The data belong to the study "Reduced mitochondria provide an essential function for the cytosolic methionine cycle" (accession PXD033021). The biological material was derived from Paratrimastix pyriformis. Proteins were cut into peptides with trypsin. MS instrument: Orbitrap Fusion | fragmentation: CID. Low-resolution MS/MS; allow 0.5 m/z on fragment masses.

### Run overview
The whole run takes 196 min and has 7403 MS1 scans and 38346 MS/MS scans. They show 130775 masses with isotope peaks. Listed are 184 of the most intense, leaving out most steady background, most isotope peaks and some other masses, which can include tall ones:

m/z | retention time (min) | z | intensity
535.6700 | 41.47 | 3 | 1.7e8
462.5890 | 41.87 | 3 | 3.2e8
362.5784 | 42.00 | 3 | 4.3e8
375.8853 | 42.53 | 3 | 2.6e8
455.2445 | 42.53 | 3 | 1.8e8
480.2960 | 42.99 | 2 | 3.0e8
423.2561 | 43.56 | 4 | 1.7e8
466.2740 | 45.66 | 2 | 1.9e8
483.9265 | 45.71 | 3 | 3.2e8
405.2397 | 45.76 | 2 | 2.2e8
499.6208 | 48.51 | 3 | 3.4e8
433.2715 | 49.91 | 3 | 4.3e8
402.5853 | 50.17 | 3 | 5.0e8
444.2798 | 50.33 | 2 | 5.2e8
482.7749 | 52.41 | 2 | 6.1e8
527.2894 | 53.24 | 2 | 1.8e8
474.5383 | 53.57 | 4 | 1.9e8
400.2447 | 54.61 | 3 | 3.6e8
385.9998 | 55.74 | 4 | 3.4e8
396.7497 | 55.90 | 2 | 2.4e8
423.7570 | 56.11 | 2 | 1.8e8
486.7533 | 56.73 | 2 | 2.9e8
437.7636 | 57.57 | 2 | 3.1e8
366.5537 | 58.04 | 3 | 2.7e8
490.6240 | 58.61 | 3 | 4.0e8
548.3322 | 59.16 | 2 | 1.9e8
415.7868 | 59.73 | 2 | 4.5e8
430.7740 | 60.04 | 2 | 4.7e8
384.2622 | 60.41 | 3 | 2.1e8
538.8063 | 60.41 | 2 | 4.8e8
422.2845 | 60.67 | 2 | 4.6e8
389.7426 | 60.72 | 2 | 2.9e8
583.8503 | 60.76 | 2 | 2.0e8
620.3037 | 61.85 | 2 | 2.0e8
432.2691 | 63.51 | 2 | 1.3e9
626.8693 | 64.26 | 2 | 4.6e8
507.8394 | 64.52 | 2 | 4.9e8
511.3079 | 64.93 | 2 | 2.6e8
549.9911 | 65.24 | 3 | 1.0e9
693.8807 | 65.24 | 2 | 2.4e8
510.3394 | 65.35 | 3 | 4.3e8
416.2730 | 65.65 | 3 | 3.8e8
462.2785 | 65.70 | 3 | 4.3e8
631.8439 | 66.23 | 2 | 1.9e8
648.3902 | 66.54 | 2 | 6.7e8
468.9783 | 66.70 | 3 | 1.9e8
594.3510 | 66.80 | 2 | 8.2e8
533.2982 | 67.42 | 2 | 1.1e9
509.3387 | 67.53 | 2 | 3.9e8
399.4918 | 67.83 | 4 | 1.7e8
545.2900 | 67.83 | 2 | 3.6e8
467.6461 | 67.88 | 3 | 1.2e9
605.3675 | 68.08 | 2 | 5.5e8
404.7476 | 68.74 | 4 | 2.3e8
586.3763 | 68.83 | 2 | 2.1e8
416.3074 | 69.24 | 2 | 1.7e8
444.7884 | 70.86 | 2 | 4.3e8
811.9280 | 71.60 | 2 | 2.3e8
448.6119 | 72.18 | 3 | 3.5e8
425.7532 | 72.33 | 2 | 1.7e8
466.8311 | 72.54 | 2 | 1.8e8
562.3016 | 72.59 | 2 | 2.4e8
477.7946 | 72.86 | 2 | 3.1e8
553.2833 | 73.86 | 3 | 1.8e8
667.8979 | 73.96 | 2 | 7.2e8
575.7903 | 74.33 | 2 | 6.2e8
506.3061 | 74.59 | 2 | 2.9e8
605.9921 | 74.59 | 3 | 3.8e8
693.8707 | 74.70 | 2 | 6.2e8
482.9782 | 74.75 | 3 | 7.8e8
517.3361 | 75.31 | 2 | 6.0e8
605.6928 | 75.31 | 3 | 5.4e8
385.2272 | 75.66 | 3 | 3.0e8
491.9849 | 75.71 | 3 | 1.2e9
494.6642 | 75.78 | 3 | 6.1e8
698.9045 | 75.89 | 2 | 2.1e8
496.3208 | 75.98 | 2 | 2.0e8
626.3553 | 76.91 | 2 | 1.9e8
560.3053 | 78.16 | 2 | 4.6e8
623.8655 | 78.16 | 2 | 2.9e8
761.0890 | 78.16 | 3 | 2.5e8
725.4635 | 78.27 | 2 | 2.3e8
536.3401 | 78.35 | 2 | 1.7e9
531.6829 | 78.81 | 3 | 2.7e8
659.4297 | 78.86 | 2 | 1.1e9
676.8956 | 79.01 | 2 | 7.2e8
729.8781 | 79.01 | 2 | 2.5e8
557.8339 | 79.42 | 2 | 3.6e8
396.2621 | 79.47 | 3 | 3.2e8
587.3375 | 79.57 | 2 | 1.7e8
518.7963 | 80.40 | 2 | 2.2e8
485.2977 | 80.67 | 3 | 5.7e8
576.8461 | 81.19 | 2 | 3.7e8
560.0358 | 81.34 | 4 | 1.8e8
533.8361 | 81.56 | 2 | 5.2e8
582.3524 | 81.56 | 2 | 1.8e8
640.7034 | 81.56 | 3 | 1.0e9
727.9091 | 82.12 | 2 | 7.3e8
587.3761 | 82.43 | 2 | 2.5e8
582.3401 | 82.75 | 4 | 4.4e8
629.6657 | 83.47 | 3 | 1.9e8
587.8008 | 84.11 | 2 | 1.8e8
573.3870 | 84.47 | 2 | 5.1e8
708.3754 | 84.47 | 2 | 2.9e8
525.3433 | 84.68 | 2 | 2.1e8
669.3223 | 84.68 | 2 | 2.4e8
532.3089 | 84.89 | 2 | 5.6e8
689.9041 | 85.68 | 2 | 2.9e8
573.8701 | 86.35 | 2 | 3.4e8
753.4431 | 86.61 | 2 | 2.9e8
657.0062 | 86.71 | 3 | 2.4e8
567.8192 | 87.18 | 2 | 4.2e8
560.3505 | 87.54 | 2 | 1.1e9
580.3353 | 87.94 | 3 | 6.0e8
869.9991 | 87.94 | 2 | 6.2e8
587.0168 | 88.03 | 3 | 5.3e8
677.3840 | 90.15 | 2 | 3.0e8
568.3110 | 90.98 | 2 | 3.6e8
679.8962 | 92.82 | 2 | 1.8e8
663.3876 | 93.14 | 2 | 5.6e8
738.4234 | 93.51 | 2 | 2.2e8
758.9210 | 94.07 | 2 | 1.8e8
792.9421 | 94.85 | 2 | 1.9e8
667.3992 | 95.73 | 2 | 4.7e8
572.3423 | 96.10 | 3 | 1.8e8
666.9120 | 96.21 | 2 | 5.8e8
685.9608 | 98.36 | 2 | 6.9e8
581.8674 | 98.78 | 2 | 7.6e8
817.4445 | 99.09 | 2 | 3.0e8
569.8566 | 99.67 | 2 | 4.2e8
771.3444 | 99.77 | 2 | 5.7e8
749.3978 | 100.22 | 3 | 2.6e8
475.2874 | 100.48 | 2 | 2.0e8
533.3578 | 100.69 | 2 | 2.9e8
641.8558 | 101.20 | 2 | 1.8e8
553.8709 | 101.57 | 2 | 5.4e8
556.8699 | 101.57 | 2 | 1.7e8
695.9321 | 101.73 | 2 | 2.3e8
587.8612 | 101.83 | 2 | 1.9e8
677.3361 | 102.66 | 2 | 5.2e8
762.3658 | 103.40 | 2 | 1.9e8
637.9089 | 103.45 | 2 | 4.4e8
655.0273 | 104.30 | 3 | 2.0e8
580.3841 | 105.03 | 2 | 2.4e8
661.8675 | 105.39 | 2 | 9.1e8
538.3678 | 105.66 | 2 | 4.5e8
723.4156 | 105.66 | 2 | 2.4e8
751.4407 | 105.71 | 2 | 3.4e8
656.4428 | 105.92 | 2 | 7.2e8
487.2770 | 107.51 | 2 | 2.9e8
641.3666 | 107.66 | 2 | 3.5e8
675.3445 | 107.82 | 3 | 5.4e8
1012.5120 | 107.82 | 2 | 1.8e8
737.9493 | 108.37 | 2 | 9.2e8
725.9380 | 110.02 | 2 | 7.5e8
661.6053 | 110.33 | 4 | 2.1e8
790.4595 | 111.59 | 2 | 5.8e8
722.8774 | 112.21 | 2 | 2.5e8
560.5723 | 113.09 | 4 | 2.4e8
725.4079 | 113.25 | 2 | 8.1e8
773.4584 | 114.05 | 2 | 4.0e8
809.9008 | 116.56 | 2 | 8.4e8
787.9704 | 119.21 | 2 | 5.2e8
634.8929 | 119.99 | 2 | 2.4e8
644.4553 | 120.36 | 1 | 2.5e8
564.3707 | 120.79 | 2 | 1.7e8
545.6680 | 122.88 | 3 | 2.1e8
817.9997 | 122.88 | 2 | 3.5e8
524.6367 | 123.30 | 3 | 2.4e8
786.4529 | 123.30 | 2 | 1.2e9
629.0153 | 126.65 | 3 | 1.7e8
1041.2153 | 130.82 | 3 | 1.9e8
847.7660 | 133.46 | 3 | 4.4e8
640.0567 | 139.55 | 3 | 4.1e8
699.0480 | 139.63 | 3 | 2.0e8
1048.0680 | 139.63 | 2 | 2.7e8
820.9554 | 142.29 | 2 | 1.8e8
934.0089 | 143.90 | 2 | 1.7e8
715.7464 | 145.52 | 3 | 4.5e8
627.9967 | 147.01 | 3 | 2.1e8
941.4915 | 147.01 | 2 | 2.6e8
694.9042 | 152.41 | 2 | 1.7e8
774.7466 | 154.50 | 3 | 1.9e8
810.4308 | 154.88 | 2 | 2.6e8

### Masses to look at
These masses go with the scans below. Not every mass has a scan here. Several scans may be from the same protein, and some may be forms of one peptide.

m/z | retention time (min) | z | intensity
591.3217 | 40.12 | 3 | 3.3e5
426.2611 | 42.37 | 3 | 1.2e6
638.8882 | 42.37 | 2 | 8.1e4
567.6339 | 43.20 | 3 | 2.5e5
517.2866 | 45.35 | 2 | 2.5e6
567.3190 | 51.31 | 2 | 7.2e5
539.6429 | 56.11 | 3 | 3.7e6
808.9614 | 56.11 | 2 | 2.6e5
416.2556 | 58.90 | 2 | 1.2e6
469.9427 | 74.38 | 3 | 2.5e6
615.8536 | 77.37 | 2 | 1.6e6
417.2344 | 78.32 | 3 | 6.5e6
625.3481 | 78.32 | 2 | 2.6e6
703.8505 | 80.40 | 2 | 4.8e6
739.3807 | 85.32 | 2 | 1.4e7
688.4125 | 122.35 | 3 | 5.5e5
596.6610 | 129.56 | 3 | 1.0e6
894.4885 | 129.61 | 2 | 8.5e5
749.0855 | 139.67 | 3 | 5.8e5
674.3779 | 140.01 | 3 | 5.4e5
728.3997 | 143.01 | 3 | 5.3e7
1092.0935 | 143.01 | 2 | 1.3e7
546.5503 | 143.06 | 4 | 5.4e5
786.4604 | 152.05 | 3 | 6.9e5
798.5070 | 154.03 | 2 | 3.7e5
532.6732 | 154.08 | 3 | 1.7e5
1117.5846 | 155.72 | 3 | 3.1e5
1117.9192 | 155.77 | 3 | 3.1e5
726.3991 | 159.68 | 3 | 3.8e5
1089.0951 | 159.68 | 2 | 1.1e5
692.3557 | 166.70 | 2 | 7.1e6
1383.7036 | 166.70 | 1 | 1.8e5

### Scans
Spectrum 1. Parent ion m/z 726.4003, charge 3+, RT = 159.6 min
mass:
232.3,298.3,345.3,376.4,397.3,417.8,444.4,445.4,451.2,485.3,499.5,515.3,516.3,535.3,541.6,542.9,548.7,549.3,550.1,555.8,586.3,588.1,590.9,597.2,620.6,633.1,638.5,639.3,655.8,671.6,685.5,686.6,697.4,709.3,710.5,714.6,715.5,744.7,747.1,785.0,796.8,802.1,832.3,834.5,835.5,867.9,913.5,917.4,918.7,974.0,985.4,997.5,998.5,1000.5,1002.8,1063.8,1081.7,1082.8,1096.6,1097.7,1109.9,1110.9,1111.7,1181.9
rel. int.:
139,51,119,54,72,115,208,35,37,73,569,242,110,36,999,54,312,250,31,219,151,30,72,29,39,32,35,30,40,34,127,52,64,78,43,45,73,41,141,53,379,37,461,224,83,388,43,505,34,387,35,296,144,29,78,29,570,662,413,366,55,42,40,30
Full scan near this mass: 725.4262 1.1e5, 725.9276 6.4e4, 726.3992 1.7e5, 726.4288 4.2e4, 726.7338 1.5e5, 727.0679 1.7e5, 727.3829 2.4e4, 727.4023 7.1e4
Explained peaks: y2 232.3, y3 345.3, y4 444.4, y5 515.3, y6 586.3, y7 685.5, y9 913.5, y11 1081.7, y11²⁺ 541.6, y12²⁺ 590.9, b3 485.3, b6 834.5, b6²⁺ 417.8, b7 997.5, b7²⁺ 499.5, b8 1096.6, b11²⁺ 697.4, b12²⁺ 747.1, b13²⁺ 796.8, b14²⁺ 832.3, b15²⁺ 867.9, b16²⁺ 917.4, y4+i 445.4, y5+i 516.3, y7+i 686.6, b6+i 835.5, b7+i 998.5
Sequence: (tmt)-TPGYEGYVPAEVVAAVLGR - high
Source protein: Uncharacterized protein (PAPYR_11331, A0ABQ8U5R7)

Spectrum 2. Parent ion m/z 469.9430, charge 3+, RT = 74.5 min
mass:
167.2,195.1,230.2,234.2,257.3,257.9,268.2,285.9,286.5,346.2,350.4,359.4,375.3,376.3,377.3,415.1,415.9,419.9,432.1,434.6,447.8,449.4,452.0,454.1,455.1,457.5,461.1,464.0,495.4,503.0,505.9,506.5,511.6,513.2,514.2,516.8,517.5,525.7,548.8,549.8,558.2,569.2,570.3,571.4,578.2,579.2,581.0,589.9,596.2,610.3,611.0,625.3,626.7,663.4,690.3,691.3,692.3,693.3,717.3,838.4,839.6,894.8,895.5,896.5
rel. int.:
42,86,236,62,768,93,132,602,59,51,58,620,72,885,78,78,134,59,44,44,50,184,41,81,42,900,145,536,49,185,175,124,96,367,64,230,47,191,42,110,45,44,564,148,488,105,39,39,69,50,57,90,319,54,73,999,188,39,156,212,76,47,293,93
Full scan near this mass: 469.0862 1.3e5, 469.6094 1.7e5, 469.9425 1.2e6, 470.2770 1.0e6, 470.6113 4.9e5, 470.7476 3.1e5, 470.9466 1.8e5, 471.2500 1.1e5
Explained peaks: y1 376.3, y2 513.2, y2²⁺ 257.3, y3 570.3, y3²⁺ 285.9, y4 717.3, y4²⁺ 359.4, y5²⁺ 415.9, y7²⁺ 525.7, b3 415.1, b4 578.2, b5 691.3, b5²⁺ 346.2, b6 838.4, b6²⁺ 419.9, b7 895.5, b8²⁺ 516.8, precursor-H2O³⁺ 464.0, y1+i 377.3, y2+i 514.2, y3+i 571.4, b4+i 579.2, b5+i 692.3, b6+i 839.6, b7+i 896.5
Sequence: (tmt)-GAGYLFGHK(tmt) - high
Source protein: Serine/threonine-protein phosphatase (PAPYR_5703, A0ABQ8UMD8)

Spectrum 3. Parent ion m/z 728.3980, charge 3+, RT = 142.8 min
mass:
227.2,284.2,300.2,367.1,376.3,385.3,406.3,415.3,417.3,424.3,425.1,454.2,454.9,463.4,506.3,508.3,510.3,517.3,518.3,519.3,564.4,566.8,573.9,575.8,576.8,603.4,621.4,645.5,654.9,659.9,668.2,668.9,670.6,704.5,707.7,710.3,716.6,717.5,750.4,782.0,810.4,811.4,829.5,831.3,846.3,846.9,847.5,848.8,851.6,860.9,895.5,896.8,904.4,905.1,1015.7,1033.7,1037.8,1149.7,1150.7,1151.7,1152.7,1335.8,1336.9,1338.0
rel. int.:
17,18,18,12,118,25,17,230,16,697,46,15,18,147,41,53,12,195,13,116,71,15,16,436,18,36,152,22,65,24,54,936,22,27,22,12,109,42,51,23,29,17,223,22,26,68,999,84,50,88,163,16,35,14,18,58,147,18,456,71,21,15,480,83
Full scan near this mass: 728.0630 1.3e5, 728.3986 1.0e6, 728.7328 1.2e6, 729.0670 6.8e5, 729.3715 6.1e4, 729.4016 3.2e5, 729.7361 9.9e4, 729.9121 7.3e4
Explained peaks: y1 376.3, y2 463.4, y3 564.4, y4 621.4, y5 750.4, y6 847.5, y6²⁺ 424.3, y7 1033.7, y7²⁺ 517.3, b2 506.3, b4 704.5, b5 851.6, b7 1037.8, b7²⁺ 519.3, b8 1150.7, b8²⁺ 575.8, b9 1336.9, b9²⁺ 668.9, b13²⁺ 860.9, y6-H2O 829.5, y7-H2O²⁺ 508.3, b9-H2O²⁺ 659.9, b14-H2O²⁺ 895.5, b8+i 1151.7, b9+i 1338.0
Sequence: (tmt)-IYPTFGELWPEGTSK(tmt) - high
Source protein: V-type proton ATPase subunit (PAPYR_3653, A0ABQ8UM46)

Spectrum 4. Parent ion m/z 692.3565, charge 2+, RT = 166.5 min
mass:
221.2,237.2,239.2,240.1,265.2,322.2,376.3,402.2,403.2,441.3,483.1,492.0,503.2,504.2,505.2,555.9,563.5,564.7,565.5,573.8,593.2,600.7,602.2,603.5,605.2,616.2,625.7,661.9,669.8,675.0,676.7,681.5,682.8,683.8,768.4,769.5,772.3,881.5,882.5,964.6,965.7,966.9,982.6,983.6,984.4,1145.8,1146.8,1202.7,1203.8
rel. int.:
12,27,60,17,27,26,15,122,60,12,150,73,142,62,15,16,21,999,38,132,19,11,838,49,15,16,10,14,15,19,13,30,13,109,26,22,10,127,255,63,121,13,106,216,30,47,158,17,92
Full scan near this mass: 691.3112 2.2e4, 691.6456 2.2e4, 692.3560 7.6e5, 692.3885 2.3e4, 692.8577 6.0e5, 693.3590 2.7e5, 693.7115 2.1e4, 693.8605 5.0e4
Explained peaks: y2 239.2, y3 402.2, y4 503.2, b4 768.4, b5 881.5, b6 982.6, b7 1145.8, b8 1202.7, b6-H2O 964.6, y4+i 504.2
Sequence: (tmt)-FLDYITYGY - fairly high
Source protein: V-type proton ATPase subunit (PAPYR_3653, A0ABQ8UM46)

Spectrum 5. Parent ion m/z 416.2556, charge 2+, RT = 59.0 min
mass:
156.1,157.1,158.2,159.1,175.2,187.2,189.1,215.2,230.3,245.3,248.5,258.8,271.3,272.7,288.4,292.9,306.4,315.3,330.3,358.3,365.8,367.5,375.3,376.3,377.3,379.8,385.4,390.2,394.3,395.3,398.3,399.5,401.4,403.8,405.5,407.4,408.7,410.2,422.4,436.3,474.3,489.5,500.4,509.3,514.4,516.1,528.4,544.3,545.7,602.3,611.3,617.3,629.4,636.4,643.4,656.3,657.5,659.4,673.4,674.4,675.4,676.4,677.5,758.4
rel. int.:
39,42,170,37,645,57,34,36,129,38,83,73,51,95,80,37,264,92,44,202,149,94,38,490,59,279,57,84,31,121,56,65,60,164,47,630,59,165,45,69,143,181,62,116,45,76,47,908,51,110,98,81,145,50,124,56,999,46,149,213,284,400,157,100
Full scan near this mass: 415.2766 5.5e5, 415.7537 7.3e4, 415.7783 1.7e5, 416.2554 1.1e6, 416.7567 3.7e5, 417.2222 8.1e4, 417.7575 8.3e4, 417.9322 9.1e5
Explained peaks: none made
Sequence: no peptide assigned

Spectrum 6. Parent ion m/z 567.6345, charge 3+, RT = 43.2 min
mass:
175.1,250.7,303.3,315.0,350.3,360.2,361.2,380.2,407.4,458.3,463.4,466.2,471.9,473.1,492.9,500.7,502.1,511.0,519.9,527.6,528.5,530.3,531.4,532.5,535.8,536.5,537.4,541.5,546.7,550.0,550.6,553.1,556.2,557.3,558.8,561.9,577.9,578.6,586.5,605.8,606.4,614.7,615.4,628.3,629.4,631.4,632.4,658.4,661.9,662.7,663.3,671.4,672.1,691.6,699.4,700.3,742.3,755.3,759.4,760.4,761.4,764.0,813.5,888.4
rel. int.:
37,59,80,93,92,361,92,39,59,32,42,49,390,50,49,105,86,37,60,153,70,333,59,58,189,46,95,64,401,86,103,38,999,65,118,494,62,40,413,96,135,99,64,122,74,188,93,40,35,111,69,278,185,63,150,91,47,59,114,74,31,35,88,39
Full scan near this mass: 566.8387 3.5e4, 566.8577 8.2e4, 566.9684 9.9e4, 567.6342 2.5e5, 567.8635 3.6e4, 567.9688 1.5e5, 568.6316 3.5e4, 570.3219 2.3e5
Explained peaks: y1 175.1, y2 303.3, y3 360.2, y5 530.3, y6 631.4, y7 759.4, y7²⁺ 380.2, y8 888.4, y9²⁺ 502.1, y10²⁺ 537.4, b5 699.4, b6 813.5, b7²⁺ 471.9, b8²⁺ 535.8, b9²⁺ 586.5, b10²⁺ 614.7, b13²⁺ 764.0, b10-H2O²⁺ 605.8, b11²⁺ or a5 671.4, precursor-H2O³⁺ 561.9, y3+i 361.2, y5+i 531.4, y6+i 632.4
Sequence: (tmt)-QAAQANEQTGIGQR - high
Source protein: Uncharacterized protein (PAPYR_5601, A0ABQ8UK89)

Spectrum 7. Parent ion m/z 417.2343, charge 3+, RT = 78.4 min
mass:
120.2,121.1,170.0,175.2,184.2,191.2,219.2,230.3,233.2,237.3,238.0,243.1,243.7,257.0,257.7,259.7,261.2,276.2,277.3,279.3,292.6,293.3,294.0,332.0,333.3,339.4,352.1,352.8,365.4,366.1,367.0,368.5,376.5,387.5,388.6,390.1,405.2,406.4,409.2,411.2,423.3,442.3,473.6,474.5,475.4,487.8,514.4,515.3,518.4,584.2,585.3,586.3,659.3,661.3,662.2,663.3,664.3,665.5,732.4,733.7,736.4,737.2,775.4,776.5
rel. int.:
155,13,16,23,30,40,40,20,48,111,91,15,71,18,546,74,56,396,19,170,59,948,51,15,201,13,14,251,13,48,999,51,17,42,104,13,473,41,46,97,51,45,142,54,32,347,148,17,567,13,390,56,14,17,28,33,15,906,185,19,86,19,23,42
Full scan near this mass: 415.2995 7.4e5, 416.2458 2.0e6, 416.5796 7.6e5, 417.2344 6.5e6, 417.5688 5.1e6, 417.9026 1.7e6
Explained peaks: y1 175.2, y2 276.2, y3 405.2, y4 518.4, y4²⁺ 259.7, y5 665.5, y5²⁺ 333.3, y6 736.4, y7²⁺ 442.3, b1²⁺ 184.2, b2 514.4, b2²⁺ 257.7, b3 585.3, b3²⁺ 293.3, b4 732.4, b4²⁺ 367.0, b5²⁺ 423.3, b6²⁺ 487.8, precursor-H2O³⁺ 411.2, imm(F) 120.2, y3+i 406.4, b2+i 515.3, b3+i 586.3, y6+i 737.2
Sequence: (tmt)-HFAFLETR - high
Source protein: Uncharacterized protein (PAPYR_6386, A0ABQ8UGT3)

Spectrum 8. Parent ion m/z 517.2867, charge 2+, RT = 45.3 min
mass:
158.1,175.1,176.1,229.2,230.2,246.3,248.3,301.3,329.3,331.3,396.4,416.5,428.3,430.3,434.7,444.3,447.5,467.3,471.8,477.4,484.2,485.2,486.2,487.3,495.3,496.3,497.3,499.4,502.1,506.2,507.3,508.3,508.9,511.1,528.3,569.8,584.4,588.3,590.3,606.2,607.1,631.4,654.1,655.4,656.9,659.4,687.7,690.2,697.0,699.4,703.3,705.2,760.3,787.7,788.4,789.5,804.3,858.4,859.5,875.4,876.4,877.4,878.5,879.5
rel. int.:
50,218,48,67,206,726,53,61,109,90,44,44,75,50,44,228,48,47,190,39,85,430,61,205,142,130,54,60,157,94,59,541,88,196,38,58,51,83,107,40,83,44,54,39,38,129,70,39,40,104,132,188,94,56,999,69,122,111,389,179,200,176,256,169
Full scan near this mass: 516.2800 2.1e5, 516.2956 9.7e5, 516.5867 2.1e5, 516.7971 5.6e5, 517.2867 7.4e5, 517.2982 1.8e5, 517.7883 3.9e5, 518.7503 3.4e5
Explained peaks: y1 175.1, y2 246.3, y5 606.2, y6 705.2, b1 329.3, b3 588.3, b4 659.4, b5 788.4, b6 859.5, y1-NH3 158.1, y2-NH3 229.2, a1 301.3, a4 631.4, precursor-H2O²⁺ 508.3, b5+i 789.5
Sequence: (tmt)-VVC(cam)AEAR - fairly high
Source protein: adenine phosphoribosyltransferase (PAPYR_262, A0ABQ8V1S0)

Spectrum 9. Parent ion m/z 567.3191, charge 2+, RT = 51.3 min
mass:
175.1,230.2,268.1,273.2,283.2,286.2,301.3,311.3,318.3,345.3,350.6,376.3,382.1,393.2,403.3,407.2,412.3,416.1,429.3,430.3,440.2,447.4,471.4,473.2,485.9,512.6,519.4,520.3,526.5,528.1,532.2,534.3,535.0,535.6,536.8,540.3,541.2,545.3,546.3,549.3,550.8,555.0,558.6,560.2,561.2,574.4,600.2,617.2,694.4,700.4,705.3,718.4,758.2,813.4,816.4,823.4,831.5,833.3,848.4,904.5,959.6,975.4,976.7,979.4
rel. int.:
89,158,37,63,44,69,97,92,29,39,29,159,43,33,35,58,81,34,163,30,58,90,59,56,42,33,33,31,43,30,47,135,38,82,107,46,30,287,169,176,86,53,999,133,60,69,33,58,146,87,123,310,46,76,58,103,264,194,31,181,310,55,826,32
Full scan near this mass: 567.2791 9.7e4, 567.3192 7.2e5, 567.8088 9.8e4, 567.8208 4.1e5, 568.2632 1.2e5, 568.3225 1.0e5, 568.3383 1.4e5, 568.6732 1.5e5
Explained peaks: y1 175.1, y5 574.4, y6 705.3, y7 833.3, b1 301.3, b2 429.3, b3 560.2, b5 718.4, b6 831.5, b7 959.6, y2-NH3 286.2, y7-NH3 816.4, b2-NH3 412.3, b5-H2O 700.4, b6-H2O 813.4, a1 273.2, precursor-H2O²⁺ 558.6, b2+i 430.3, b3+i 561.2
Sequence: (tmt)-AQMGTLQR - high
Source protein: Uncharacterized protein (PAPYR_5601, A0ABQ8UK89)

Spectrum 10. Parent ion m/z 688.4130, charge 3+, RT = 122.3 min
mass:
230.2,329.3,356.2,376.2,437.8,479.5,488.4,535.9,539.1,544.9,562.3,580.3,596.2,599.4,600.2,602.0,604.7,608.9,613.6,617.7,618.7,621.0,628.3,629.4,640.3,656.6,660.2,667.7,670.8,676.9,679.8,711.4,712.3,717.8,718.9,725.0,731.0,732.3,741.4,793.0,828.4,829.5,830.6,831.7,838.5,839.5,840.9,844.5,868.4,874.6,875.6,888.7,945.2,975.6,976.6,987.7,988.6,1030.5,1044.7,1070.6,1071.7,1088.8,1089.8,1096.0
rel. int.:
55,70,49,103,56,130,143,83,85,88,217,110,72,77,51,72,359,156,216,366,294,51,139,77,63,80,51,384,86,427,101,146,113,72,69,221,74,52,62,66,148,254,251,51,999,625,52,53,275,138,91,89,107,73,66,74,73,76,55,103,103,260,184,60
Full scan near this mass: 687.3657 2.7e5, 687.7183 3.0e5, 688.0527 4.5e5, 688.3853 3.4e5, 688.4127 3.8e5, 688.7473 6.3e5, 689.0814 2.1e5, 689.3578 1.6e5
Explained peaks: y6 628.3, y7 741.4, y8 838.5, y9 975.6, y9²⁺ 488.4, y10²⁺ 539.1, y12²⁺ 676.9, y16²⁺ 868.4, b1 329.3, b4 640.3, b5 711.4, b6 874.6, b7 987.7, b8 1088.8, b8²⁺ 544.9, b9²⁺ 613.6, b15²⁺ 888.7, b16²⁺ 945.2, y9-H2O²⁺ 479.5, b8-H2O 1070.6, b8-H2O²⁺ 535.9, b9-H2O²⁺ 604.7, y8+i 839.5, b6+i 875.6, b8+i 1089.8
Sequence: (tmt)-VPTIAYLTHPLPTAALR - high
Source protein: Uncharacterized protein (PAPYR_817, A0ABQ8UUJ6)

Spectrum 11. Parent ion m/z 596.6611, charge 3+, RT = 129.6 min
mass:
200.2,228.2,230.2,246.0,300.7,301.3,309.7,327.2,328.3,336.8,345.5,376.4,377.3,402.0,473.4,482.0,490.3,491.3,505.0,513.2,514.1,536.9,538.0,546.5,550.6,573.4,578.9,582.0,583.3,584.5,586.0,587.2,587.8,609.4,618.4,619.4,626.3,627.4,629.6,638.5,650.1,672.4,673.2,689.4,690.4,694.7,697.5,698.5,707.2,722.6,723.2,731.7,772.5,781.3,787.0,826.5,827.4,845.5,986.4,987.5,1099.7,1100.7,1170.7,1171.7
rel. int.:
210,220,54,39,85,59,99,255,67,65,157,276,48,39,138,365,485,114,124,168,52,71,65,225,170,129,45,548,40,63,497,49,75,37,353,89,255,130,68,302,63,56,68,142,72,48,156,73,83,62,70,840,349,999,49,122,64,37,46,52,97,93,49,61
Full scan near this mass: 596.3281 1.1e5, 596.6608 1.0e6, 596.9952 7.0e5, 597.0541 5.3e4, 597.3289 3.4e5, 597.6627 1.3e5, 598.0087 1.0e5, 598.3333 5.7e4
Explained peaks: y1 376.4, y2 490.3, y3 618.4, y3²⁺ 309.7, y4 689.4, y4²⁺ 345.5, y6²⁺ 482.0, y7²⁺ 546.5, y8²⁺ 582.0, y9²⁺ 638.5, y10²⁺ 731.7, y11²⁺ 781.3, b2 228.2, b3 327.2, b4 513.2, b5 626.3, b6 697.5, b7 826.5, b8 986.4, b9 1099.7, b9²⁺ 550.6, b10 1170.7, b10²⁺ 586.0, b12²⁺ 707.2, y4-NH3 672.4, b5-NH3 609.4, y2-NH3 or y6-NH3²⁺ 473.4, y1+i 377.3, y2+i 491.3, b4+i 514.1, y3+i 619.4, b5+i 627.4, y4+i 690.4, b6+i 698.5, b7+i 827.4
Sequence: NIVWIAEC(cam)IAQNK(tmt) - high
Source protein: V-type proton ATPase subunit (PAPYR_3653, A0ABQ8UM46)

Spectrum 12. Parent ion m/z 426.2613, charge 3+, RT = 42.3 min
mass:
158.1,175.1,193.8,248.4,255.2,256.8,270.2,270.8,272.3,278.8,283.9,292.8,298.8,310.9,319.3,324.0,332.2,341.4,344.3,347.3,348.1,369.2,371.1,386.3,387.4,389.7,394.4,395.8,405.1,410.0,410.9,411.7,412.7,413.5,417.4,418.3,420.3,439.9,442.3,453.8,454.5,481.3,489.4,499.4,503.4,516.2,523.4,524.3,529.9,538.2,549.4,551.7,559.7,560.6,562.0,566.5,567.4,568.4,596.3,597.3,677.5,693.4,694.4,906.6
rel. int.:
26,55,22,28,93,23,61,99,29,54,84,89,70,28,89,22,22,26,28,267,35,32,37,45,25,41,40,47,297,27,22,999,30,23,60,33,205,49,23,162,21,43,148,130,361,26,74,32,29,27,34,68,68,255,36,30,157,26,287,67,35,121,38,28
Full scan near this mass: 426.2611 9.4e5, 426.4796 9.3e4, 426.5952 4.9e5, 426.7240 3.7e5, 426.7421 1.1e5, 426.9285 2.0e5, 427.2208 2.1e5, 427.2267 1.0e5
Explained peaks: y1 175.1, y2 272.3, y3 371.1, y4 442.3, y5 499.4, y6 596.3, y6²⁺ 298.8, y7 693.4, y7²⁺ 347.3, b1 386.3, b3²⁺ 292.8, b7 906.6, b7²⁺ 453.8, b8²⁺ 503.4, y2-NH3 255.2, b3-NH3 567.4, precursor-H2O³⁺ 420.3, b3-NH3+i 568.4, y6+i 597.3, y7+i 694.4
Sequence: (tmt)-RPTPPGAVPR - high
Source protein: A C2HC-type zinc-finger protein (PAPYR_3811, A0ABQ8UNP6)

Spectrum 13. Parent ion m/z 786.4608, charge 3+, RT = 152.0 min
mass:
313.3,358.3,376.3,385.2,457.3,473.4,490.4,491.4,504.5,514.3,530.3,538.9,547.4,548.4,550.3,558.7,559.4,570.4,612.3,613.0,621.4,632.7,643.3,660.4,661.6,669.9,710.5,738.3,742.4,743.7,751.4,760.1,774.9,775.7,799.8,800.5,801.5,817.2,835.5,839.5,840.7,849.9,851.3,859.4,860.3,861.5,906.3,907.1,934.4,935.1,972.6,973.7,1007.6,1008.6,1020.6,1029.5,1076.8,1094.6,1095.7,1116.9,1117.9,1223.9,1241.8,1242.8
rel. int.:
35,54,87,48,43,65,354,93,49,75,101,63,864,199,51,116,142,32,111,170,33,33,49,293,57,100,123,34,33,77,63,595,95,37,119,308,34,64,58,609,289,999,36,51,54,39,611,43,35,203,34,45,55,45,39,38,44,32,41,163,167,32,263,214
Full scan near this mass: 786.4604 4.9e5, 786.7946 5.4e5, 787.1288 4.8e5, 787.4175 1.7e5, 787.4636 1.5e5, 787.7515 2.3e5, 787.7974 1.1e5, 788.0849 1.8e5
Explained peaks: y1 376.3, y2 490.4, y3 547.4, y4 660.4, y8 1116.9, y12²⁺ 760.1, b3 514.3, b5 710.5, b6 839.5, b8 1007.6, b9 1094.6, b10 1241.8, b10²⁺ 621.4, b11²⁺ 669.9, b13²⁺ 799.8, b14²⁺ 849.9, b15²⁺ 906.3, y1-H2O 358.3, y2-NH3 473.4, y3-NH3 530.3, b9-H2O²⁺ 538.9, y2+i 491.4, y3+i 548.4, y4+i 661.6, b6+i 840.7, b10+i 1242.8
Sequence: (tmt)-VANPVEPASFPFIVIGNK(tmt) - high
Source protein: GTPase Rab7 (PAPYR_8165, A0ABQ8UBC3)

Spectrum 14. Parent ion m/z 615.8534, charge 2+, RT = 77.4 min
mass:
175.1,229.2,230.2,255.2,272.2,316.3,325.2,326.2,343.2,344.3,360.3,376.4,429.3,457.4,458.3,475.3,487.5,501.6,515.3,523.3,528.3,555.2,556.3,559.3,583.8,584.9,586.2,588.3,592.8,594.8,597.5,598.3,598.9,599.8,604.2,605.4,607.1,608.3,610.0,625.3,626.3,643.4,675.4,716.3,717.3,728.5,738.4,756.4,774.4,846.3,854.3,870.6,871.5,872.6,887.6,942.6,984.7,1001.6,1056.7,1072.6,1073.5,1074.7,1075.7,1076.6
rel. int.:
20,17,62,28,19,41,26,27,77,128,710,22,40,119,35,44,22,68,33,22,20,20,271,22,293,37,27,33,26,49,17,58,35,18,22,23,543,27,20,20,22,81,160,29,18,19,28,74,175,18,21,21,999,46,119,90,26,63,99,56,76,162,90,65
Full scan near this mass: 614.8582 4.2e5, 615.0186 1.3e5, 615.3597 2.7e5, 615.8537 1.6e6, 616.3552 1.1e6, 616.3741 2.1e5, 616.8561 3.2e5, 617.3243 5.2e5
Explained peaks: y1 175.1, y3 360.3, y4 475.3, y5 588.3, y6 675.4, y7 774.4, y8 887.6, b1 344.3, b2 457.4, b3 556.3, b4 643.4, b6 871.5, b7 942.6, b8 1056.7, y2-NH3 272.2, y3-NH3 343.2, y8-NH3 870.6, a1 316.3, a2 429.3, precursor-H2O²⁺ 607.1, b6+i 872.6
Sequence: (tmt)-NLVSLDANR - high
Source protein: Protein HGH1 homolog (PAPYR_6532, A0ABQ8UF01)

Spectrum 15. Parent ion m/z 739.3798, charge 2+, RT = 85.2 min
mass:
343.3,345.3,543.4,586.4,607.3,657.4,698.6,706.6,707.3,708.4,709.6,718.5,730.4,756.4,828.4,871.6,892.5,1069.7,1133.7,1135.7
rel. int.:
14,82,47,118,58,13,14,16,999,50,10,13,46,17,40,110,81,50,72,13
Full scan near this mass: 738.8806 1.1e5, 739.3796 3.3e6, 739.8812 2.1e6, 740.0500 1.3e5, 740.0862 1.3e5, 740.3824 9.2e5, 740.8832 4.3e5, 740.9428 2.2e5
Explained peaks: y3 345.3, y5 607.3, y8 892.5, b1 343.3, b3 586.4, b4 657.4, b5 756.4, b6 871.6, b8 1133.7, precursor-H2O²⁺ 730.4
Sequence: (tmt)-LQDAVDM(ox)DGLR - high
Source protein: V-type proton ATPase subunit (PAPYR_3653, A0ABQ8UM46)

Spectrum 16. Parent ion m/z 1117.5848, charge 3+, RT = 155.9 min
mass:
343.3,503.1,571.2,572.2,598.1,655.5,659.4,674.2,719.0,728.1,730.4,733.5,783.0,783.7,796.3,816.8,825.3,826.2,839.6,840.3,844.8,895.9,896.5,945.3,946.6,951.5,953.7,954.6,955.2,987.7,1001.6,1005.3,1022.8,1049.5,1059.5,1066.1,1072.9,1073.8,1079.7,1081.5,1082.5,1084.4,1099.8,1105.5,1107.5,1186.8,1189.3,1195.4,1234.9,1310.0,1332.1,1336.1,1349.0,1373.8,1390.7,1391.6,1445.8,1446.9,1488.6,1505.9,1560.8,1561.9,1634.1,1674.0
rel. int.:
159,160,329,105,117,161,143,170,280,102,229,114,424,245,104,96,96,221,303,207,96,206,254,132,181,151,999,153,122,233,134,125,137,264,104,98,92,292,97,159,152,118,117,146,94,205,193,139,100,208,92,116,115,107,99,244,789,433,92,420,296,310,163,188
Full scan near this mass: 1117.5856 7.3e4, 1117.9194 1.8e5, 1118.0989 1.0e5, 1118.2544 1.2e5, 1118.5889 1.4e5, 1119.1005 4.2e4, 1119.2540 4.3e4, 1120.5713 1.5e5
Explained peaks: y4 733.5, y6 946.6, y11 1445.8, y12 1560.8, y13 1674.0, y22²⁺ 1390.7, b1 343.3, b10²⁺ 719.0, b11²⁺ 783.0, b12²⁺ 839.6, b14²⁺ 953.7, b16²⁺ 1059.5, b21²⁺ 1310.0, b24²⁺ 1488.6, y11+i 1446.9, y12+i 1561.9
Sequence: (tmt)-ILDPQHMMLQQILDPDSEANVIDEK(tmt) - high
Source protein: Dynein regulatory complex subunit 3 (PAPYR_6008, A0ABQ8UGE3)

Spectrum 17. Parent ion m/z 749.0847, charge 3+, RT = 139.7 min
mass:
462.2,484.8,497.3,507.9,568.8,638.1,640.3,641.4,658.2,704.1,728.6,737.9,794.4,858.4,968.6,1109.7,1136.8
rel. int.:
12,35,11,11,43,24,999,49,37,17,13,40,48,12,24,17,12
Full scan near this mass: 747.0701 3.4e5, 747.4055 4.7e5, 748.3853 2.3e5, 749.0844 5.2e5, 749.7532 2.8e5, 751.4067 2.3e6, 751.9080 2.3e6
Explained peaks: y5 462.2, y12 1109.7, b3 497.3, b7 968.6, b7²⁺ 484.8, b9²⁺ 568.8, b13²⁺ 737.9, b14²⁺ 794.4, y7-H2O 640.3, y7-H2O+i 641.4
Sequence: (tmt)-GPLSQQQPAPIGALPVAGSQ(deam)V - medium
Source protein: Uncharacterized protein (PAPYR_6386, A0ABQ8UGT3), if the peptide is right

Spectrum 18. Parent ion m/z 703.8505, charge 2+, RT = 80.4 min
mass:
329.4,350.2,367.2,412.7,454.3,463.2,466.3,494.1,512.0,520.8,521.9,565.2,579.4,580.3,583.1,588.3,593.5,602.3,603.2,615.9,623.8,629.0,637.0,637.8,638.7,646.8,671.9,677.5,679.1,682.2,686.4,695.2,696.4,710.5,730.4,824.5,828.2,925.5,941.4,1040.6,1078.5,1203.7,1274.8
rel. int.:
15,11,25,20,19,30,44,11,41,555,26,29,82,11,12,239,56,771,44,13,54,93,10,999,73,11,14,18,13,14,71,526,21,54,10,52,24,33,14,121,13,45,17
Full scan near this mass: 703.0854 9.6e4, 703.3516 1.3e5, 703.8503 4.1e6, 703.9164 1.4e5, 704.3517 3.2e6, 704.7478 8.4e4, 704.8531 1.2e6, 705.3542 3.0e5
Explained peaks: y3 367.2, y7 828.2, b2 466.3, b3 579.4, b4 710.5, b5 824.5, b6 925.5, b7 1040.6, b7²⁺ 520.8, b8 1203.7, b8²⁺ 602.3, b9²⁺ 637.8, y5-H2O 565.2, b9-H2O²⁺ 629.0, precursor-H2O²⁺ 695.2, b3+i 580.3
Sequence: (tmt)-VHLMNTDYAN - high
Source protein: V-type proton ATPase subunit (PAPYR_3653, A0ABQ8UM46)

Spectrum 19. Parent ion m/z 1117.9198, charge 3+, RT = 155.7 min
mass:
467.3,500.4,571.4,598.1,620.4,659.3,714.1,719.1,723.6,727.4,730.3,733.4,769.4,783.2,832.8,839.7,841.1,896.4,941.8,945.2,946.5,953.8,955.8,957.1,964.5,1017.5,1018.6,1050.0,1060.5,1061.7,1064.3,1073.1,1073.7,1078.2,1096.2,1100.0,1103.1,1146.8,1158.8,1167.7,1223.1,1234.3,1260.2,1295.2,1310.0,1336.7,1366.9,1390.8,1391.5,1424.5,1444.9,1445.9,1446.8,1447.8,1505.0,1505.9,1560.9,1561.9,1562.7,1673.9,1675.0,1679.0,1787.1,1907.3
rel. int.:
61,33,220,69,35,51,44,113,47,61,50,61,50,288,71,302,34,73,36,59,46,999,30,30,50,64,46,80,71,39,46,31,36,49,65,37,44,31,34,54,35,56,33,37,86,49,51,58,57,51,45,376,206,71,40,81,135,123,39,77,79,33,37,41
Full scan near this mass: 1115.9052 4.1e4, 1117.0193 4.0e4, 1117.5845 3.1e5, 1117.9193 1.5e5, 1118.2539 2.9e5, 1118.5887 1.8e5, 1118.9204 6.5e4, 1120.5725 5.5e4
Explained peaks: y3 620.4, y4 733.4, y6 946.5, y7 1017.5, y8 1146.8, y11 1445.9, y11²⁺ 723.6, y12 1560.9, y13 1673.9, y14 1787.1, y22²⁺ 1390.8, y24²⁺ 1505.0, b3 571.4, b6²⁺ 467.3, b10²⁺ 719.1, b11²⁺ 783.2, b12²⁺ 839.7, b14²⁺ 953.8, b17²⁺ 1103.1, b20²⁺ 1260.2, b21²⁺ 1310.0, y7+i 1018.6, y11+i 1446.8, y12+i 1561.9, y13+i 1675.0
Sequence: (tmt)-ILDPQHMMLQQILDPDSEANVIDEK(tmt) with an M+1 precursor - high
Source protein: Dynein regulatory complex subunit 3 (PAPYR_6008, A0ABQ8UGE3)

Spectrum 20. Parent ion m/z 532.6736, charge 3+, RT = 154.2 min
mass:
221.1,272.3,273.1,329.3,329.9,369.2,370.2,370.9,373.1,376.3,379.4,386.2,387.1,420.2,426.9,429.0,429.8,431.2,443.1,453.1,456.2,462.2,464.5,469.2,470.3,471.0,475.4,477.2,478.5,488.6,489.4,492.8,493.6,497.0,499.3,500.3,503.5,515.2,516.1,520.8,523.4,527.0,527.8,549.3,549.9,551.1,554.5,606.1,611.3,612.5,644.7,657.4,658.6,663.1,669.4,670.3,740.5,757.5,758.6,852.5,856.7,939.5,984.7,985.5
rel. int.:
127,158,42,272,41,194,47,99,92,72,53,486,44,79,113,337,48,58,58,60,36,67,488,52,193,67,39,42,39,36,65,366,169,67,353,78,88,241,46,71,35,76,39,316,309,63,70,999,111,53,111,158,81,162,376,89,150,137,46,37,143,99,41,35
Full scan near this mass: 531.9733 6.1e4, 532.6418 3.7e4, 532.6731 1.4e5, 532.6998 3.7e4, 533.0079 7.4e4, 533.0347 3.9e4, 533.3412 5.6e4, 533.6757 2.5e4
Explained peaks: y2 272.3, y3 386.2, y4 499.3, y6 669.4, y7 740.5, y7²⁺ 370.9, b5 757.5, b6 856.7, b6²⁺ 429.0, b7²⁺ 464.5, b8 984.7, b8²⁺ 492.8, b9²⁺ 549.3, b10²⁺ 606.1, b11²⁺ 663.1, y3-NH3 369.2, a3 503.5, y3-NH3+i 370.2, y3+i 387.1, y4+i 500.3, y6+i 670.3, b5+i 758.6
Sequence: (tmt)-LTSLIVAGLLNPR - high
Source protein: Phosphate transport (Pho88) (PAPYR_6859, A0ABQ8UEA4)

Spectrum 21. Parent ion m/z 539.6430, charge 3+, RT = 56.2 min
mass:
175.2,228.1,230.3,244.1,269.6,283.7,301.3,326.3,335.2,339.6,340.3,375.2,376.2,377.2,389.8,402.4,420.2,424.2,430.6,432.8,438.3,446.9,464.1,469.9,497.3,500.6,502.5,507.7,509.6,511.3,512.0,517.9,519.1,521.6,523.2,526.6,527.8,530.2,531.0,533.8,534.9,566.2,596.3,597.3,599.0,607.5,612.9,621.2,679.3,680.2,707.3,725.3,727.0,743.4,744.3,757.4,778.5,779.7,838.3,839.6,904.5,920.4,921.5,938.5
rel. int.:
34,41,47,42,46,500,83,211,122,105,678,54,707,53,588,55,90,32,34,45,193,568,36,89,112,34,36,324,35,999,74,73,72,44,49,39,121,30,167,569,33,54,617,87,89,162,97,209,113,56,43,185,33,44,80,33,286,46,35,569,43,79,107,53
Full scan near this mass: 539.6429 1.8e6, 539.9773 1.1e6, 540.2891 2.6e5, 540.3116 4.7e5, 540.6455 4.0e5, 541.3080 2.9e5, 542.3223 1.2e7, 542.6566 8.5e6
Explained peaks: y1 376.2, y3 596.3, y4 725.3, y5 839.6, y6 938.5, y6²⁺ 469.9, y7²⁺ 526.6, b1 301.3, b2 438.3, b3 566.2, b3²⁺ 283.7, b4 679.3, b4²⁺ 340.3, b5 778.5, b5²⁺ 389.8, b6²⁺ 446.9, b7²⁺ 511.3, b9²⁺ 621.2, y4-H2O 707.3, y6-NH3 921.5, b8-H2O²⁺ 531.0, y5²⁺ or b2-H2O 420.2, precursor-H2O³⁺ 533.8, y1+i 377.2, y3+i 597.3, b4+i 680.2, b5+i 779.7
Sequence: (tmt)-AHQLVNEGYK(tmt) - high
Source protein: Serine/threonine-protein phosphatase (PAPYR_5703, A0ABQ8UMD8)

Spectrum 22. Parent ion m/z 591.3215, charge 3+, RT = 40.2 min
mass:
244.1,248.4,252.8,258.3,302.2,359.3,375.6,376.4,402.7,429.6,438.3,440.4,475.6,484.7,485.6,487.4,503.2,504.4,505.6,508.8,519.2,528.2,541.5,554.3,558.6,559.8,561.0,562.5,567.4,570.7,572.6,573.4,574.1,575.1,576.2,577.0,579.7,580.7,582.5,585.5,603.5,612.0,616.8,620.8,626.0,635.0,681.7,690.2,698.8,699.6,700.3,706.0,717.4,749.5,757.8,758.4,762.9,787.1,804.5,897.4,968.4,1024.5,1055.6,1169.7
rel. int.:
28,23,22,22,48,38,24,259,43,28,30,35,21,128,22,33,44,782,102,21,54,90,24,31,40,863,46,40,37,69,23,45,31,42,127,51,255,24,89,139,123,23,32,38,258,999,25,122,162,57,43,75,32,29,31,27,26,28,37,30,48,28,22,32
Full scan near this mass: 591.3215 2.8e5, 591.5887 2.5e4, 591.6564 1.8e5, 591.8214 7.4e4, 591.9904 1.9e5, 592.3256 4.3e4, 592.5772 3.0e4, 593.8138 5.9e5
Explained peaks: y1 376.4, y2 504.4, y3 603.5, y4 717.4, y5 804.5, b2 258.3, b9 897.4, b10 968.4, b10²⁺ 484.7, b11 1055.6, b11²⁺ 528.2, b12 1169.7, b13²⁺ 635.0, b14²⁺ 698.8, y2-NH3 487.4, b12-H2O²⁺ 576.2, b13-H2O²⁺ 626.0, b14-H2O²⁺ 690.2
Sequence: RTPGGPTTEASNVQK(tmt) - high
Source protein: Phosphate transport (Pho88) (PAPYR_6859, A0ABQ8UEA4)

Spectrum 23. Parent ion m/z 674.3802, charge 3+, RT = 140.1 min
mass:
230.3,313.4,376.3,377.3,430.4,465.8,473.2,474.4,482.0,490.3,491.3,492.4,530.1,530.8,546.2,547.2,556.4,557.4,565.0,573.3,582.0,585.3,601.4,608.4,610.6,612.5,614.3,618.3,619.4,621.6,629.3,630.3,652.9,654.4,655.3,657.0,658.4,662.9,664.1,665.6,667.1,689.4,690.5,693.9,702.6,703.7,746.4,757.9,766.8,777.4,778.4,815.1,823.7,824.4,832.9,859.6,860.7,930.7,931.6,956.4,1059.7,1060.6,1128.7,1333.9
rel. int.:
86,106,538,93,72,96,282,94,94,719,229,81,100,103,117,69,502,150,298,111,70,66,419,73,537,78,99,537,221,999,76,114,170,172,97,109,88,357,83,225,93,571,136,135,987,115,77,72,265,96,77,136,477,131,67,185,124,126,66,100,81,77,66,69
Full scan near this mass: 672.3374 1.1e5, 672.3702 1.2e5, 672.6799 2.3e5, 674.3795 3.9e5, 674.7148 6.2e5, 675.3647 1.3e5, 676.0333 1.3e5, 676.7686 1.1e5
Compared with scan 11, the neutral mass is about 233.16 Da heavier. Recurring here: scan 11's y1, y2, y3, y4, y6²⁺, y7²⁺ and y8²⁺. Moved by the same mass, divided by the ion's charge: that scan's b4 to 746.4, b5 to 859.6, b7 to 1059.7, b9²⁺ to 667.1, b10²⁺ to 702.6.
Explained peaks: y1 376.3, y2 490.3, y3 618.3, y4 689.4, y6²⁺ 482.0, y7²⁺ 546.2, y8²⁺ 582.0, b3 556.4, b4 746.4, b5 859.6, b5²⁺ 430.4, b6²⁺ 465.8, b7 1059.7, b7²⁺ 530.8, b8²⁺ 610.6, b9²⁺ 667.1, b10²⁺ 702.6, b11²⁺ 766.8, b12²⁺ 823.7, y9-H2O²⁺ 629.3, b8-H2O²⁺ 601.4, y1+i 377.3, y2+i 491.3, b3+i 557.4, y3+i 619.4, y4+i 690.5, b5+i 860.7
Sequence: (tmt)-NIVW(kyn)IAEC(cam)IAQNK(tmt) - fairly high
Source protein: V-type proton ATPase subunit (PAPYR_3653, A0ABQ8UM46)

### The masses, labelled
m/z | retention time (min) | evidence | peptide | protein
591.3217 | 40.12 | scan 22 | RTPGGPTTEASNVQK(tmt) | Phosphate transport (Pho88) (A0ABQ8UEA4)
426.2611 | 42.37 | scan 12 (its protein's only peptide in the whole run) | (tmt)-RPTPPGAVPR | A C2HC-type zinc-finger protein (A0ABQ8UNP6) (rests on one peptide)
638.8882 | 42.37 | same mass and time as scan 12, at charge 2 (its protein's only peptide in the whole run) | (tmt)-RPTPPGAVPR | A C2HC-type zinc-finger protein (A0ABQ8UNP6) (rests on one peptide)
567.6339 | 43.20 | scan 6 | (tmt)-QAAQANEQTGIGQR | Uncharacterized protein (A0ABQ8UK89)
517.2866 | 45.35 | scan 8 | (tmt)-VVC(cam)AEAR | adenine phosphoribosyltransferase (A0ABQ8V1S0)
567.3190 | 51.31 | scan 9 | (tmt)-AQMGTLQR | Uncharacterized protein (A0ABQ8UK89)
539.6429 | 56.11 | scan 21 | (tmt)-AHQLVNEGYK(tmt) | Serine/threonine-protein phosphatase (A0ABQ8UMD8)
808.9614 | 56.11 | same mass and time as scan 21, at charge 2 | (tmt)-AHQLVNEGYK(tmt) | Serine/threonine-protein phosphatase (A0ABQ8UMD8)
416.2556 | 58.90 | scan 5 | unknown | -
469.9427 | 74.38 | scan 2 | (tmt)-GAGYLFGHK(tmt) | Serine/threonine-protein phosphatase (A0ABQ8UMD8)
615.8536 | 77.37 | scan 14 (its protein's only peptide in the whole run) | (tmt)-NLVSLDANR | Protein HGH1 homolog (A0ABQ8UF01) (rests on one peptide)
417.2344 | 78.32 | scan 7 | (tmt)-HFAFLETR | Uncharacterized protein (A0ABQ8UGT3)
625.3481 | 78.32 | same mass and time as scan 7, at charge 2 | (tmt)-HFAFLETR | Uncharacterized protein (A0ABQ8UGT3)
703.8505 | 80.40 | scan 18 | (tmt)-VHLMNTDYAN | V-type proton ATPase subunit (A0ABQ8UM46)
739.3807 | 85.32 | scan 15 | (tmt)-LQDAVDM(ox)DGLR | V-type proton ATPase subunit (A0ABQ8UM46)
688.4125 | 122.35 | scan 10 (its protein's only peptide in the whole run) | (tmt)-VPTIAYLTHPLPTAALR | Uncharacterized protein (A0ABQ8UUJ6) (rests on one peptide)
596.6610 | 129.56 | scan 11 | NIVWIAEC(cam)IAQNK(tmt) | V-type proton ATPase subunit (A0ABQ8UM46)
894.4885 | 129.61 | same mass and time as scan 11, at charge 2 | NIVWIAEC(cam)IAQNK(tmt) | V-type proton ATPase subunit (A0ABQ8UM46)
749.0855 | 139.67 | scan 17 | (tmt)-GPLSQQQPAPIGALPVAGSQ(deam)V (uncertain) | Uncharacterized protein (A0ABQ8UGT3), if the peptide is right
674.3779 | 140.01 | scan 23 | (tmt)-NIVW(kyn)IAEC(cam)IAQNK(tmt) | V-type proton ATPase subunit (A0ABQ8UM46)
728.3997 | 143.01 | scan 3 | (tmt)-IYPTFGELWPEGTSK(tmt) | V-type proton ATPase subunit (A0ABQ8UM46)
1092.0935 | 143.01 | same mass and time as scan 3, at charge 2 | (tmt)-IYPTFGELWPEGTSK(tmt) | V-type proton ATPase subunit (A0ABQ8UM46)
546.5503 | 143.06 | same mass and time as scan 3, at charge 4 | (tmt)-IYPTFGELWPEGTSK(tmt) | V-type proton ATPase subunit (A0ABQ8UM46)
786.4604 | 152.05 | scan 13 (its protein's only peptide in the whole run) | (tmt)-VANPVEPASFPFIVIGNK(tmt) | GTPase Rab7 (A0ABQ8UBC3) (rests on one peptide)
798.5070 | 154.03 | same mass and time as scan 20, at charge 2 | (tmt)-LTSLIVAGLLNPR | Phosphate transport (Pho88) (A0ABQ8UEA4)
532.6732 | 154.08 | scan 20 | (tmt)-LTSLIVAGLLNPR | Phosphate transport (Pho88) (A0ABQ8UEA4)
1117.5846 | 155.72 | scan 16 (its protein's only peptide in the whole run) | (tmt)-ILDPQHMMLQQILDPDSEANVIDEK(tmt) | Dynein regulatory complex subunit 3 (A0ABQ8UGE3) (rests on one peptide)
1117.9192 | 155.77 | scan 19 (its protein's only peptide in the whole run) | (tmt)-ILDPQHMMLQQILDPDSEANVIDEK(tmt) with an M+1 precursor | Dynein regulatory complex subunit 3 (A0ABQ8UGE3) (rests on one peptide)
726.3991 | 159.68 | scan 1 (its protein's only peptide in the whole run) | (tmt)-TPGYEGYVPAEVVAAVLGR | Uncharacterized protein (A0ABQ8U5R7) (rests on one peptide)
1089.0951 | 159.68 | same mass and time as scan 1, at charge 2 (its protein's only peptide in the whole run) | (tmt)-TPGYEGYVPAEVVAAVLGR | Uncharacterized protein (A0ABQ8U5R7) (rests on one peptide)
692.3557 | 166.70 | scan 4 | (tmt)-FLDYITYGY | V-type proton ATPase subunit (A0ABQ8UM46)
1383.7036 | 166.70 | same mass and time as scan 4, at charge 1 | (tmt)-FLDYITYGY | V-type proton ATPase subunit (A0ABQ8UM46)

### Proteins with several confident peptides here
- Scans 2 and 21: 2 peptides of Serine/threonine-protein phosphatase (PAPYR_5703, A0ABQ8UMD8). These scans cover residues 233-241 and 258-267 of its 329 residues.
- Scans 3, 4, 11, 15, 18 and 23: 5 peptides of V-type proton ATPase subunit (PAPYR_3653, A0ABQ8UM46). These scans cover residues 42-51, 91-99, 282-307 and 369-381 of its 392 residues.
- Scans 6 and 9: 2 peptides of Uncharacterized protein (PAPYR_5601, A0ABQ8UK89). These scans cover residues 292-305 and 360-367 of its 730 residues.
- Scans 20 and 22: 2 peptides of Phosphate transport (Pho88) (PAPYR_6859, A0ABQ8UEA4). These scans cover residues 459-471 and 898-912 of its 1016 residues.